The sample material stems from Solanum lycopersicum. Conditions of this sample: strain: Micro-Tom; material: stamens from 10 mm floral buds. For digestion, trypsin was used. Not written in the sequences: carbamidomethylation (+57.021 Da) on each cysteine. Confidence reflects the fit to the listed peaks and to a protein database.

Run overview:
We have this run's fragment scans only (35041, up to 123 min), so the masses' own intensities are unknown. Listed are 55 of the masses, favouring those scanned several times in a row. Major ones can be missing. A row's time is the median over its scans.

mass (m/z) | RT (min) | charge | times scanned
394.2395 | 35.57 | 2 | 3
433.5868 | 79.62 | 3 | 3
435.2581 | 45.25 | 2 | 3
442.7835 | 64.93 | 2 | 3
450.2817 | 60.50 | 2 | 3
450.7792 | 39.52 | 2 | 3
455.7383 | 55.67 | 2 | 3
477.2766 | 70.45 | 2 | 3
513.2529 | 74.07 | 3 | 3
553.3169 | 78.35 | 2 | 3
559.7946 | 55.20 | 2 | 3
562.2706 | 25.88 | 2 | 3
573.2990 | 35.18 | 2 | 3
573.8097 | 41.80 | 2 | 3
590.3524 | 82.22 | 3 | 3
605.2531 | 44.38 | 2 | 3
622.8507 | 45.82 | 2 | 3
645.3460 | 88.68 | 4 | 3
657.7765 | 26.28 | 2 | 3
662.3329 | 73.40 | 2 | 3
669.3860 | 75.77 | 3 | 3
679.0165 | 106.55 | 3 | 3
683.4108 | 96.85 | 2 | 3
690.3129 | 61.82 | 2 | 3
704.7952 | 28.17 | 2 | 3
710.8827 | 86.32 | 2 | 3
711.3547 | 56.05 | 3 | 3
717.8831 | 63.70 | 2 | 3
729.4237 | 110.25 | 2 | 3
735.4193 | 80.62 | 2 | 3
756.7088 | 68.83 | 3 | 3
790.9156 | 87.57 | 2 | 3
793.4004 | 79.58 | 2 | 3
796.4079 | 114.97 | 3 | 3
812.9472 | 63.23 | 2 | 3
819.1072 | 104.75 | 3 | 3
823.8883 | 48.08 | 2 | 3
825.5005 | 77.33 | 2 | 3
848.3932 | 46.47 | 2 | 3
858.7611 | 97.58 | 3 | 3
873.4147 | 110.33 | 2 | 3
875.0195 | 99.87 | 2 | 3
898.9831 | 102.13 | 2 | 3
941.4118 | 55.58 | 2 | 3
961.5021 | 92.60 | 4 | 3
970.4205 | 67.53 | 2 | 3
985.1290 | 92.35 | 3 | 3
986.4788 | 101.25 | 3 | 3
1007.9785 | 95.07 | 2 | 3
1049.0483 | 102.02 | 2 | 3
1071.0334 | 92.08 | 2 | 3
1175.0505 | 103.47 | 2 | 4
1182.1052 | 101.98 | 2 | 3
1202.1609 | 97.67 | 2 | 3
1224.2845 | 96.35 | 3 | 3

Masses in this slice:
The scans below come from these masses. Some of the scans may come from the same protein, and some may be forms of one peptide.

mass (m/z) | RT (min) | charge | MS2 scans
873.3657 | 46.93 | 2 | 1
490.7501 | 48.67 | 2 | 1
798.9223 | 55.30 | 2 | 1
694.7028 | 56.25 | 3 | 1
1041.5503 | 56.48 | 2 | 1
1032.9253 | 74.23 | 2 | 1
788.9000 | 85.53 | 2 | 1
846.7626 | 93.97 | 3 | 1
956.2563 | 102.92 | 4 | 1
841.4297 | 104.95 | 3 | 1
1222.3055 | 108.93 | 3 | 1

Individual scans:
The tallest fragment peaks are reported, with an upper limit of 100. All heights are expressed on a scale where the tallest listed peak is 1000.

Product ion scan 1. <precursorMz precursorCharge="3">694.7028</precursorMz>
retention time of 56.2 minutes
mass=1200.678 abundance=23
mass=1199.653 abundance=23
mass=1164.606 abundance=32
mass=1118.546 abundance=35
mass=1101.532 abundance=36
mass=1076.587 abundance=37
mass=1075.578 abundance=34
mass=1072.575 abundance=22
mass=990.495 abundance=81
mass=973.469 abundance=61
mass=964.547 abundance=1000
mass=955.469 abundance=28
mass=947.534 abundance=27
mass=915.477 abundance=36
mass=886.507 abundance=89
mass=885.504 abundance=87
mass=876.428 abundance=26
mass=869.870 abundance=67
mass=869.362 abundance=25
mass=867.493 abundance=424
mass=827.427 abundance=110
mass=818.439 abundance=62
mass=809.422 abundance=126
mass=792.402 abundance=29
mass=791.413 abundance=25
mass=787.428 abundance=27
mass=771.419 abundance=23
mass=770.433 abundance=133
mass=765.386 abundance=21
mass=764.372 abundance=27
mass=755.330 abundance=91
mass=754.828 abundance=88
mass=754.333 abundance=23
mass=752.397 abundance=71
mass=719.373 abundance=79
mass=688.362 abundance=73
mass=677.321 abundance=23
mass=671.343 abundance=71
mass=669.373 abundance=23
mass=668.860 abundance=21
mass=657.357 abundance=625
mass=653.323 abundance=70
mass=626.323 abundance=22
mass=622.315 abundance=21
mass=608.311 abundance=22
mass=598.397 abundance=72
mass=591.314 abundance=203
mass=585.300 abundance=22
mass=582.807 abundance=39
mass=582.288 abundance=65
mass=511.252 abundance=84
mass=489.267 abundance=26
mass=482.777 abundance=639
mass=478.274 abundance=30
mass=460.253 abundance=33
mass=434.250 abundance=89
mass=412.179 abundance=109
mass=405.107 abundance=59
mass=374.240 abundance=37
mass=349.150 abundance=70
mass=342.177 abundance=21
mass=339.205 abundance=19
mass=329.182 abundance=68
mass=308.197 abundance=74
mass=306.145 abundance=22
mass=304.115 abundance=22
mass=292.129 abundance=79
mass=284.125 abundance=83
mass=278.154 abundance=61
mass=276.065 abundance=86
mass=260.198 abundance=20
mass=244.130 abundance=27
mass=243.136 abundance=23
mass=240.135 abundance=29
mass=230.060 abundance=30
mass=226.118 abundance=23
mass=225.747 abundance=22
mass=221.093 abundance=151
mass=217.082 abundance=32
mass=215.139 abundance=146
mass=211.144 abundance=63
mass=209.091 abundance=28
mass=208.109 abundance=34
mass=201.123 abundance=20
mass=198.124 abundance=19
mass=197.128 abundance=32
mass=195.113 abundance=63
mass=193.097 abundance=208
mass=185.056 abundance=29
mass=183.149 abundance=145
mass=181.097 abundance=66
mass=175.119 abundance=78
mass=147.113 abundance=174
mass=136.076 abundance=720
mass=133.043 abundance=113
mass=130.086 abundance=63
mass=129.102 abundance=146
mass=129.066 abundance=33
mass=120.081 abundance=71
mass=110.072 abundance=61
Assignment: ELDKNAVGYQPPLPADQVK
Reliability: 99%
Alternatives: none found
Source protein: DNA/RNA-binding protein Alba-like domain-containing protein (A0A3Q7G8C8)
Peaks accounted for: 129.102 [y_1-H2O+], 130.086 [y_1-NH3+], 136.076 [imm(Y)], 147.113 [y_1+], 183.149 [internal PL-CO], 193.097 [internal GY-CO], 195.113 [internal PP], 198.124 [internal QP-CO], 211.144 [internal PL], 215.139 [a_2+], 221.093 [internal GY], 226.118 [internal QP], 243.136 [b_2+], 244.130 [internal DK], 284.125 [internal PAD], 292.129 [internal YQ], 308.197 [internal PPL], 329.182 [y_6++], 342.177 [internal NAVG], 349.150 [internal GYQ], 374.240 [y_3+], 434.250 [y_8++], 482.777 [y_9++], 489.267 [y_4+], 511.252 [internal PADQV], 582.288 [b_5-H2O+], 591.314 [internal PPLPAD], 653.323 [b_6-H2O+], 657.357 [y_6+], 671.343 [b_6+], 752.397 [b_7-H2O+], 770.433 [y_7+], 809.422 [b_8-H2O+], 827.427 [b_8+], 867.493 [y_8+], 964.547 [y_9+], 973.469 [b_9-NH3+], 990.495 [b_9+], 1075.578 [y_10-NH3+], 1076.587 [y_10-NH3+ iso1], 1101.532 [b_10-NH3+], 1118.546 [b_10+]

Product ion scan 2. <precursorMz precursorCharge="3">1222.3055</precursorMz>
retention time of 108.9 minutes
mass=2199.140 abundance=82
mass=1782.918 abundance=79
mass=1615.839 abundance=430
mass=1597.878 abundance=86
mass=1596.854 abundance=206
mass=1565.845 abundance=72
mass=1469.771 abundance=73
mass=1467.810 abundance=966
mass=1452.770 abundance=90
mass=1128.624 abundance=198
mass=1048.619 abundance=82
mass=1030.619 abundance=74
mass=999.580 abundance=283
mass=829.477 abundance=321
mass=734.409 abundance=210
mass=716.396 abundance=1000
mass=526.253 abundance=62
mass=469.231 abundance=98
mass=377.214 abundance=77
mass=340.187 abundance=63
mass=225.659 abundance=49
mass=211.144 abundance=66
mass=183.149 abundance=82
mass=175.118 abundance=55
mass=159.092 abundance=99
Assignment: IVGLHQVTSITSTDITDTWEPLEEGLLPLETTR
Reliability: 90%
Alternatives: none found
Source protein: DNA/RNA-binding protein Alba-like domain-containing protein (A0A3Q7G8C8)
Peaks accounted for: 159.092 [imm(W)], 175.118 [y_1+], 183.149 [internal PL-CO], 211.144 [internal PL], 340.187 [internal EPL], 377.214 [y_3+], 469.231 [internal EPLE], 526.253 [internal PLEEG], 716.396 [y_6+], 734.409 [y_13++], 829.477 [y_7+], 999.580 [y_9+], 1030.619 [b_10-H2O+], 1048.619 [b_10+], 1128.624 [y_10+], 1452.770 [b_14+], 1467.810 [y_13+], 1565.845 [b_15+], 1596.854 [y_14+], 1782.918 [y_15+]

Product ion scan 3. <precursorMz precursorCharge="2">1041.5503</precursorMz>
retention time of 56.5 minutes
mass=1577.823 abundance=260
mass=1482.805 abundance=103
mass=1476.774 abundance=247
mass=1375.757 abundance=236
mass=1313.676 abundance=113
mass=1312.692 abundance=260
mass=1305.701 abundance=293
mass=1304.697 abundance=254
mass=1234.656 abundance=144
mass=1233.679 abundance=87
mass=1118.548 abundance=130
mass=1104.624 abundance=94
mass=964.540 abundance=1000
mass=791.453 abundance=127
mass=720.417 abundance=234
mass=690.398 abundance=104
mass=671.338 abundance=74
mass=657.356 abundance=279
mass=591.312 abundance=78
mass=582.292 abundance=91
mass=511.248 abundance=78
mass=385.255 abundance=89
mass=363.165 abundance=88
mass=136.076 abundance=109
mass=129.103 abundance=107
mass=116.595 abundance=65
Same neutral mass as scan 1, in a different charge state and at about the same time. Shared peaks include scan 1's b_6+, b_10+, y_6+ and y_9+.
Assignment: ELDKNAVGYQPPLPADQVK
Reliability: 90%
Alternatives: none found
Source protein: DNA/RNA-binding protein Alba-like domain-containing protein (A0A3Q7G8C8)
Peaks accounted for: 129.103 [y_1-H2O+], 136.076 [imm(Y)], 511.248 [internal PADQV], 582.292 [b_5-H2O+], 591.312 [internal PPLPAD], 657.356 [y_6+], 671.338 [b_6+], 964.540 [y_9+], 1118.548 [b_10+], 1312.692 [y_12+], 1482.805 [y_14+]

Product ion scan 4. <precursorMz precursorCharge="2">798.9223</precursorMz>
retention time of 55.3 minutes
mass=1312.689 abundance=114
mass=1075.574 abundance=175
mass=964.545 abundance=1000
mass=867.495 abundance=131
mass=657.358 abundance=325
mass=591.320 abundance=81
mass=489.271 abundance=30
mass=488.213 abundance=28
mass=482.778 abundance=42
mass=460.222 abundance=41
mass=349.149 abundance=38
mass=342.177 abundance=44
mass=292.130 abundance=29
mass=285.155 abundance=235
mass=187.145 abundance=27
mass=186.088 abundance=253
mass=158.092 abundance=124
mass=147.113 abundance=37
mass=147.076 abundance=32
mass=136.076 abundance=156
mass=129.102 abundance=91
Against scan 3, this peptide measures about 485.26 Da lighter. The peaks in common include that scan's y_6+, y_9+ and y_12+. Moved by the same mass: that scan's b_6+ to 186.088 (b_2+ here).
Assignment: NAVGYQPPLPADQVK
Reliability: 99%
Alternatives: none found
Source protein: DNA/RNA-binding protein Alba-like domain-containing protein (A0A3Q7G8C8)
Peaks accounted for: 129.102 [y_1-H2O+], 136.076 [imm(Y)], 147.113 [y_1+], 158.092 [a_2+], 186.088 [b_2+], 285.155 [b_3+], 292.130 [internal YQ], 342.177 [b_4+], 349.149 [internal GYQ], 482.778 [y_9++], 488.213 [b_5-NH3+], 489.271 [y_4+], 657.358 [y_6+], 867.495 [y_8+], 964.545 [y_9+], 1075.574 [y_10-NH3+], 1312.689 [y_12+]

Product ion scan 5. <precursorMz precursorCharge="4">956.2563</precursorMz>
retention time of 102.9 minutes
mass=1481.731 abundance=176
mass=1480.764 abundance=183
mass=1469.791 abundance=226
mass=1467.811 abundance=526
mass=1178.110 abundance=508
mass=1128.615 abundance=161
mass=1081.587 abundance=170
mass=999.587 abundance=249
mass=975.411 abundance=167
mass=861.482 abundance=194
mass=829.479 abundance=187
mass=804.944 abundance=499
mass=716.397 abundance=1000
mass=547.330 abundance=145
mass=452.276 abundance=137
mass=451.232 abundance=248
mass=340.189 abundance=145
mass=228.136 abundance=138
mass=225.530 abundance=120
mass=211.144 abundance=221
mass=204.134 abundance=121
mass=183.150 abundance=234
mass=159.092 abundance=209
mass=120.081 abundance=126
Assignment: RIVGLHQVTSITSTDITDTWEPLEEGLLPLETTR with an M+1 precursor
Reliability: 60%
Alternatives: none found
Source protein: DNA/RNA-binding protein Alba-like domain-containing protein (A0A3Q7G8C8), if the peptide is right
Peaks accounted for: 159.092 [imm(W)], 183.150 [internal PL-CO], 211.144 [internal PL], 228.136 [internal QV], 340.189 [internal EPL], 452.276 [b_8++], 716.397 [y_6+], 804.944 [b_15++], 829.479 [y_7+], 861.482 [b_16++], 999.587 [y_9+], 1128.615 [y_10+], 1467.811 [y_13+]

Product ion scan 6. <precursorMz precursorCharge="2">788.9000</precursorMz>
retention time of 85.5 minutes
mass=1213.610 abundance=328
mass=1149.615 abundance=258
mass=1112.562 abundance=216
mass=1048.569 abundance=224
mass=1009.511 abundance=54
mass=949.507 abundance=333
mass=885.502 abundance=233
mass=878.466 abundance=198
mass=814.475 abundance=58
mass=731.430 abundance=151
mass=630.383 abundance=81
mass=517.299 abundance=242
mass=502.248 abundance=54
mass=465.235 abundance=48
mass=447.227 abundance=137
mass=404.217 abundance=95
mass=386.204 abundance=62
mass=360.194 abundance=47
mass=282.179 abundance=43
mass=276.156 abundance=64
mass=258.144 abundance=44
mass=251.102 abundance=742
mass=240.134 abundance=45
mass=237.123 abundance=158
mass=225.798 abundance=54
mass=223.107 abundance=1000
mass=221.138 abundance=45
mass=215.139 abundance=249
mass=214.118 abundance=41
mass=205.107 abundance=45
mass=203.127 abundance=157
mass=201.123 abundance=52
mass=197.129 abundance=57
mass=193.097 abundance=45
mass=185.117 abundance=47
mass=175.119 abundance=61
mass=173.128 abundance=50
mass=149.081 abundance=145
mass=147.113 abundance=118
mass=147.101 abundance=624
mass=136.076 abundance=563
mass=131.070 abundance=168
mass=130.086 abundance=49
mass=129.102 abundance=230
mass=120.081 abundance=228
Assignment: SYITYAM(ox)TLLQEK
Reliability: 99%
Alternatives: none found
Source protein: DNA/RNA-binding protein Alba-like domain-containing protein (A0A3Q7G8C8)
Peaks accounted for: 129.102 [y_1-H2O+], 130.086 [y_1-NH3+], 136.076 [imm(Y)], 147.113 [y_1+], 197.129 [internal IT-H2O], 215.139 [internal IT], 223.107 [a_2+], 251.102 [b_2+], 258.144 [y_2-H2O+], 276.156 [y_2+], 386.204 [y_3-H2O+], 404.217 [y_3+], 447.227 [b_4-H2O+], 465.235 [b_4+], 517.299 [y_4+], 630.383 [y_5+], 731.430 [y_6+], 878.466 [y_7+], 885.502 [y_8-CH4SO+], 949.507 [y_8+], 1048.569 [y_9-CH4SO+], 1112.562 [y_9+], 1149.615 [y_10-CH4SO+], 1213.610 [y_10+]

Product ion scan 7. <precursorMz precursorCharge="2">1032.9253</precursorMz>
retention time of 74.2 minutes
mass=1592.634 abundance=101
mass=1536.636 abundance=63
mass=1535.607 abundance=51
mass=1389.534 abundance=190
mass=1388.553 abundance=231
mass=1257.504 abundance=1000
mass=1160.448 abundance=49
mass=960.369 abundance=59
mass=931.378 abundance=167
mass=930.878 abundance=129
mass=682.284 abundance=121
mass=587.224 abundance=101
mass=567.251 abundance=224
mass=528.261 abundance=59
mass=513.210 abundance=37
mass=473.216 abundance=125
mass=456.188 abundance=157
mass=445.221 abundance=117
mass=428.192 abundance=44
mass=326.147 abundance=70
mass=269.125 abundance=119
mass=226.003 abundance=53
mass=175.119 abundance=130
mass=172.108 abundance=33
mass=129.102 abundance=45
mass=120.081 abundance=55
Assignment: GFPGNGFMPAEYDDGGYDR
Reliability: 99%
Alternatives: none found
Source protein: DNA/RNA-binding protein Alba-like domain-containing protein (A0A3Q7G8C8)
Peaks accounted for: 120.081 [imm(F)], 175.119 [y_1+], 269.125 [internal PGN], 326.147 [internal PGNG], 445.221 [a_5+], 456.188 [b_5-NH3+], 473.216 [b_5+], 513.210 [b_6-NH3+], 567.251 [y_5+], 682.284 [y_6+], 930.878 [y_17++], 931.378 [y_17++ iso1], 960.369 [y_8+], 1160.448 [y_10+], 1257.504 [y_11+], 1388.553 [y_12+], 1535.607 [y_13+], 1592.634 [y_14+]

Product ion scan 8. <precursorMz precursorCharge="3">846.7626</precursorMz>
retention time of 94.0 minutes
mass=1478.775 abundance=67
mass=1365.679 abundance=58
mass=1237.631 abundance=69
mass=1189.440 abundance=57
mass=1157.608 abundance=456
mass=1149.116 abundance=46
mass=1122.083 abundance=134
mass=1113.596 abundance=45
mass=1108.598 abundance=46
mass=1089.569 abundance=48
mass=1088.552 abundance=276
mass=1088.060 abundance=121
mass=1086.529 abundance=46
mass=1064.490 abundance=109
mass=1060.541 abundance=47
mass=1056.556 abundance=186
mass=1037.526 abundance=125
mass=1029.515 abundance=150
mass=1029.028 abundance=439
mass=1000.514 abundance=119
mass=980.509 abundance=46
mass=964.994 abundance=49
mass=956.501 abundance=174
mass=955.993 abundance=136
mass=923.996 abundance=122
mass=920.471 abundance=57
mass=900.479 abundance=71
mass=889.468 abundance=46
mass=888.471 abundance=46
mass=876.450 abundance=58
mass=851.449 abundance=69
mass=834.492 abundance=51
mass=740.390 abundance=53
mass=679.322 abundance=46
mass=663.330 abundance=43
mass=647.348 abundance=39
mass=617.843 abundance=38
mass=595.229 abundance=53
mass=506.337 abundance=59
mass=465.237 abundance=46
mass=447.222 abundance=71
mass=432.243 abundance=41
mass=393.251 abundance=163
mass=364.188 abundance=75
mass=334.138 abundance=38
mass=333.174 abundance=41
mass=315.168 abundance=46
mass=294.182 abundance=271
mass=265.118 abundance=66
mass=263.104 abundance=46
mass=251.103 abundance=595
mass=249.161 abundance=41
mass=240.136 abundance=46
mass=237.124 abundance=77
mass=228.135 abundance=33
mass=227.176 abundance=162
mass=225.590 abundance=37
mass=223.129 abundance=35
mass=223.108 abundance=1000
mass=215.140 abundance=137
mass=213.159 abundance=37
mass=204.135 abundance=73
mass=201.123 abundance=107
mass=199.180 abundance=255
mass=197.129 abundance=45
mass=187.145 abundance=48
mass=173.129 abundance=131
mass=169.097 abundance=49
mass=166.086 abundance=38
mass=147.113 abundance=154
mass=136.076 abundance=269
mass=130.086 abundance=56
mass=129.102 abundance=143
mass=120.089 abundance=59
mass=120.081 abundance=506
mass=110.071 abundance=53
Compared with scan 6, this peptide measures about 961.48 Da heavier. The peaks in common include that scan's b_2+, b_4+ and y_1+. Shifted by that mass: that scan's y_2+ to 1237.631 (y_10+ here), y_3+ to 1365.679 (y_11+ here), y_4+ to 1478.775 (y_12+ here).
Assignment: SYITYAM(ox)TLLQEKESEEIVFK
Reliability: 99%
Alternatives: none found
Source protein: DNA/RNA-binding protein Alba-like domain-containing protein (A0A3Q7G8C8)
Peaks accounted for: 120.081 [imm(F)], 129.102 [y_1-H2O+], 130.086 [y_1-NH3+], 136.076 [imm(Y)], 147.113 [y_1+], 187.145 [internal IT-CO], 197.129 [y_3++], 199.180 [internal LL-CO], 213.159 [internal IV], 215.140 [internal IT], 223.108 [a_2+], 227.176 [internal LL], 237.124 [internal TY-CO], 251.103 [b_2+], 265.118 [internal TY], 294.182 [y_2+], 364.188 [b_3+], 393.251 [y_3+], 447.222 [b_4-H2O+], 465.237 [b_4+], 506.337 [y_4+], 851.449 [y_7+], 888.471 [y_15-CH4SO++], 920.471 [y_15++], 923.996 [y_16-CH4SO++], 955.993 [y_16++], 956.501 [y_16++ iso1], 980.509 [y_8+], 1037.526 [y_17++], 1088.060 [y_18++], 1088.552 [y_18++ iso1], 1108.598 [y_9+], 1237.631 [y_10+], 1365.679 [y_11+], 1478.775 [y_12+]

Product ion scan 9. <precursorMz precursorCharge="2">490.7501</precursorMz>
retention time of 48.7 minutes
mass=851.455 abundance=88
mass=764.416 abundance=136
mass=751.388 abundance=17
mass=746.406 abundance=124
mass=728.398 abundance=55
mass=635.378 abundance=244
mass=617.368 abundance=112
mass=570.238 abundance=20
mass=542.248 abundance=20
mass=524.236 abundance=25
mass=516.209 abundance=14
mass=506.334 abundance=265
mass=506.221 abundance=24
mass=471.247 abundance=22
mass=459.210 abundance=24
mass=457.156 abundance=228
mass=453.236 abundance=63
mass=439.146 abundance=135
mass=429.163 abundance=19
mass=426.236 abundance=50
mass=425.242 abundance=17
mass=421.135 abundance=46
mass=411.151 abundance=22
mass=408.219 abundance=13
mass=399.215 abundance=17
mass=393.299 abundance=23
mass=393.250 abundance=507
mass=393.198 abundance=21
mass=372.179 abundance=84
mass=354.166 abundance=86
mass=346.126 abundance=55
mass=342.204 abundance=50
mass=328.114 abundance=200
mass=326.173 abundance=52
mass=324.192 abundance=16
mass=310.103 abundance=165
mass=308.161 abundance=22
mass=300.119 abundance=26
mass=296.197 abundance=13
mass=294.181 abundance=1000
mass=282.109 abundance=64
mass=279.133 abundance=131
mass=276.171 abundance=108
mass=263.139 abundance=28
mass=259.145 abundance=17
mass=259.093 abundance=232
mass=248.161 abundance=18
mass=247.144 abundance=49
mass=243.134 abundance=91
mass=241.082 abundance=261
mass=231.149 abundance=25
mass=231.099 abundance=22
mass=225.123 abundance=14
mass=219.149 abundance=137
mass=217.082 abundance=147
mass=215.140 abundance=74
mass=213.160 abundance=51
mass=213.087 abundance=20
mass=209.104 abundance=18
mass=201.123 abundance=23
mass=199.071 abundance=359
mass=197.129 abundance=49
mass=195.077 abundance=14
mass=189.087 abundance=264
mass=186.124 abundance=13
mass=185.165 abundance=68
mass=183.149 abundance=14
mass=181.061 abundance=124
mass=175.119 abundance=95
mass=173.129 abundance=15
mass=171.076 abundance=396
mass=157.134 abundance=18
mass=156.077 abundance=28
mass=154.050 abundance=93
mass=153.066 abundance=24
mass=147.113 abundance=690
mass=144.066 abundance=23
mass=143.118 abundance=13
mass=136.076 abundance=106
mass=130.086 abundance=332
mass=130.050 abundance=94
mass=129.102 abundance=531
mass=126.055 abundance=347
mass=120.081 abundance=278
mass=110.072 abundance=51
Compared with scan 8, this peptide measures about 1557.78 Da lighter. Recurring here: scan 8's y_1+, y_2+, y_3+, y_4+ and y_7+.
Assignment: ESEEIVFK
Reliability: 99%
Alternatives: none found
Source protein: DNA/RNA-binding protein Alba-like domain-containing protein (A0A3Q7G8C8)
Peaks accounted for: 120.081 [imm(F)], 129.102 [y_1-H2O+], 130.086 [y_1-NH3+], 147.113 [y_1+], 185.165 [internal IV-CO], 189.087 [a_2+], 199.071 [b_2-H2O+], 213.160 [internal IV], 215.140 [internal EI-CO], 217.082 [b_2+], 219.149 [internal VF-CO], 225.123 [internal EI-H2O], 231.099 [internal EE-CO], 241.082 [internal EE-H2O], 243.134 [internal EI], 247.144 [internal VF], 259.093 [internal EE], 276.171 [y_2-H2O+], 294.181 [y_2+], 324.192 [internal EIV-H2O], 328.114 [b_3-H2O+], 342.204 [internal EIV], 346.126 [b_3+], 354.166 [internal EEI-H2O], 372.179 [internal EEI], 393.250 [y_3+], 457.156 [b_4-H2O+], 459.210 [internal SEEI], 471.247 [internal EEIV], 506.334 [y_4+], 570.238 [b_5-H2O+], 617.368 [y_5-H2O+], 635.378 [y_5+], 746.406 [y_6-H2O+], 764.416 [y_6+], 851.455 [y_7+]

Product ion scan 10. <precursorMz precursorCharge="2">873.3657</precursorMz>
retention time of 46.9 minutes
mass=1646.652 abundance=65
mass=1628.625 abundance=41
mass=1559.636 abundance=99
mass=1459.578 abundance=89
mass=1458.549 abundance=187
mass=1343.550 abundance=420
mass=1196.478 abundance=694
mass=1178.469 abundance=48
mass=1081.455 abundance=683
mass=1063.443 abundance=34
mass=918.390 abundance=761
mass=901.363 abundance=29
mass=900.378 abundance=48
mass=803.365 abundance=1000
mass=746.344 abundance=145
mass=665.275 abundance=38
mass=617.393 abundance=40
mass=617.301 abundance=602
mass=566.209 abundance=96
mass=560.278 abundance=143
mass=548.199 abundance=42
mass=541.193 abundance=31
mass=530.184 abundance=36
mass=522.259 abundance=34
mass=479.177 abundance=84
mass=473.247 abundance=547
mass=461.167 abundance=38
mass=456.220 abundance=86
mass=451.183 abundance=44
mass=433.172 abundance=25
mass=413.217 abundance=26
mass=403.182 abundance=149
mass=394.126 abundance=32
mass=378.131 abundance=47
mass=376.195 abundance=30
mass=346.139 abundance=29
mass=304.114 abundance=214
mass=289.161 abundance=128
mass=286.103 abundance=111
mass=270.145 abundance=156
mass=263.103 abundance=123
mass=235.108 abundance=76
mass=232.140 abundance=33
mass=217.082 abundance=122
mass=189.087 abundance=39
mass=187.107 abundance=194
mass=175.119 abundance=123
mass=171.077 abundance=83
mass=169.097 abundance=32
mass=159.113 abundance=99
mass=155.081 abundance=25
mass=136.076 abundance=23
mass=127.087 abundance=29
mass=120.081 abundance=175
Assignment: VSTDFDYDGEGSPSGGR
Reliability: 99%
Alternatives: none found
Source protein: DNA/RNA-binding protein Alba-like domain-containing protein (A0A3Q7G8C8)
Peaks accounted for: 120.081 [imm(F)], 136.076 [imm(Y)], 159.113 [a_2+], 169.097 [b_2-H2O+], 171.077 [internal ST-H2O], 175.119 [y_1+], 187.107 [b_2+], 189.087 [internal ST], 217.082 [internal TD], 232.140 [y_2+], 235.108 [internal DF-CO], 263.103 [internal DF], 270.145 [b_3-H2O+], 286.103 [internal STD-H2O], 289.161 [y_3+], 304.114 [internal STD], 376.195 [y_4+], 378.131 [internal DFD], 394.126 [internal DYD], 403.182 [b_4+], 451.183 [y_10-NH3++], 456.220 [y_5-NH3+], 473.247 [y_5+], 479.177 [internal TDFD], 541.193 [internal DFDY], 560.278 [y_6+], 617.301 [y_7+], 665.275 [b_6+], 746.344 [y_8+], 803.365 [y_9+], 900.378 [y_10-H2O+], 901.363 [y_10-NH3+], 918.390 [y_10+], 1063.443 [y_11-H2O+], 1081.455 [y_11+], 1178.469 [y_12-H2O+], 1196.478 [y_12+], 1343.550 [y_13+], 1559.636 [y_15+], 1646.652 [y_16+]

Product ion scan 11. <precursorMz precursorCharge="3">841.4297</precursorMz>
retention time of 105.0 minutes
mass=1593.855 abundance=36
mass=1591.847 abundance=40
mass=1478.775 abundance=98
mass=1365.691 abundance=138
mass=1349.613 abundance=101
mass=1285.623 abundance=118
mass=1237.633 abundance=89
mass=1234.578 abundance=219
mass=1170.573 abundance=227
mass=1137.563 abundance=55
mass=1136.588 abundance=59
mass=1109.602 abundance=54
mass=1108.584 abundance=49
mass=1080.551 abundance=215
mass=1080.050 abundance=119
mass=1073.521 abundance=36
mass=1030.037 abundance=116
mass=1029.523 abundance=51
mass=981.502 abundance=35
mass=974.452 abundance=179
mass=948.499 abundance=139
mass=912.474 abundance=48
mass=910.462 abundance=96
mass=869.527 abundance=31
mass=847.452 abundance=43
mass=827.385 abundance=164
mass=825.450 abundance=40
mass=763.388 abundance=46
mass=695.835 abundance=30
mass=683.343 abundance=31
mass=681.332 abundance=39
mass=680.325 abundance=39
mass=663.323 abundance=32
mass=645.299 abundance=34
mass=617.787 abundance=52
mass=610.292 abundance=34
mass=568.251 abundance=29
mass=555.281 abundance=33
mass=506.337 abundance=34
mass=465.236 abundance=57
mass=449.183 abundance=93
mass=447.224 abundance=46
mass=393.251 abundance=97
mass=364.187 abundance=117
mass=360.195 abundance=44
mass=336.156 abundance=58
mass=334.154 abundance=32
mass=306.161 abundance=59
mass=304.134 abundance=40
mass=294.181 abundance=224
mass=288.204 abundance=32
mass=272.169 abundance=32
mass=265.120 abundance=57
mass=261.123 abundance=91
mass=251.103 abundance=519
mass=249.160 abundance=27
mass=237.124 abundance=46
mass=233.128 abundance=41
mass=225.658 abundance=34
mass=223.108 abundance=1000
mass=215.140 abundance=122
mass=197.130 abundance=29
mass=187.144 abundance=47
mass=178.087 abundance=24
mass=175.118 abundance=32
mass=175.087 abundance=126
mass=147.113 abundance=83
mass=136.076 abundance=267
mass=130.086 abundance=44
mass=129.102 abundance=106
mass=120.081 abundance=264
Compared with scan 8, this peptide measures about 16.00 Da lighter. Recurring here: that scan's y_2+, y_3+, y_3++, y_4+, y_9+, y_10+, y_11+ and y_12+. Shifted by that mass, divided by the ion's charge: that scan's y_15++ to 912.474, y_17++ to 1029.523, y_18++ to 1080.050.
Assignment: SYITYAMTLLQEKESEEIVFK
Reliability: 99%
Alternatives: none found
Source protein: DNA/RNA-binding protein Alba-like domain-containing protein (A0A3Q7G8C8)
Peaks accounted for: 120.081 [imm(F)], 129.102 [y_1-H2O+], 130.086 [y_1-NH3+], 136.076 [imm(Y)], 147.113 [y_1+], 187.144 [internal IT-CO], 197.130 [y_3++], 215.140 [internal IT], 223.108 [a_2+], 237.124 [internal TY-CO], 251.103 [b_2+], 265.120 [internal TY], 294.181 [y_2+], 304.134 [internal AMT], 336.156 [internal TYA], 364.187 [b_3+], 393.251 [y_3+], 447.224 [b_4-H2O+], 465.236 [b_4+], 506.337 [y_4+], 610.292 [b_5-H2O+], 681.332 [b_6-H2O+], 683.343 [y_11++], 763.388 [b_13-NH3++], 912.474 [y_15++], 1029.523 [y_17++], 1080.050 [y_18++], 1080.551 [y_18++ iso1], 1108.584 [y_9+], 1136.588 [y_19++], 1237.633 [y_10+], 1365.691 [y_11+], 1478.775 [y_12+], 1591.847 [y_13+]

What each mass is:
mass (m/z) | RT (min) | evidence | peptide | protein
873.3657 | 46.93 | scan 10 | VSTDFDYDGEGSPSGGR | DNA/RNA-binding protein Alba-like domain-containing protein (A0A3Q7G8C8)
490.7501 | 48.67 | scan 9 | ESEEIVFK | DNA/RNA-binding protein Alba-like domain-containing protein (A0A3Q7G8C8)
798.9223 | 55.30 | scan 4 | NAVGYQPPLPADQVK | DNA/RNA-binding protein Alba-like domain-containing protein (A0A3Q7G8C8)
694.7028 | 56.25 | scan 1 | ELDKNAVGYQPPLPADQVK | DNA/RNA-binding protein Alba-like domain-containing protein (A0A3Q7G8C8)
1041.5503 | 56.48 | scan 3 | ELDKNAVGYQPPLPADQVK | DNA/RNA-binding protein Alba-like domain-containing protein (A0A3Q7G8C8)
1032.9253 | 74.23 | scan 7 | GFPGNGFMPAEYDDGGYDR | DNA/RNA-binding protein Alba-like domain-containing protein (A0A3Q7G8C8)
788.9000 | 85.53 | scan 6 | SYITYAM(ox)TLLQEK | DNA/RNA-binding protein Alba-like domain-containing protein (A0A3Q7G8C8)
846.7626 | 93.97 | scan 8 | SYITYAM(ox)TLLQEKESEEIVFK | DNA/RNA-binding protein Alba-like domain-containing protein (A0A3Q7G8C8)
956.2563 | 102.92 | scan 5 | RIVGLHQVTSITSTDITDTWEPLEEGLLPLETTR with an M+1 precursor (uncertain) | DNA/RNA-binding protein Alba-like domain-containing protein (A0A3Q7G8C8), if the peptide is right
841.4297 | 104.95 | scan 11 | SYITYAMTLLQEKESEEIVFK | DNA/RNA-binding protein Alba-like domain-containing protein (A0A3Q7G8C8)
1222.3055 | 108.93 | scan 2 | IVGLHQVTSITSTDITDTWEPLEEGLLPLETTR | DNA/RNA-binding protein Alba-like domain-containing protein (A0A3Q7G8C8)

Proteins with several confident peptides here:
- Scans 1, 2, 3, 4, 6, 7, 8, 9, 10 and 11: 8 peptides of DNA/RNA-binding protein Alba-like domain-containing protein (A0A3Q7G8C8). These scans cover residues 31-51, 102-134, 147-182 and 195-213 of its 285 residues. Scan 5 may belong here too.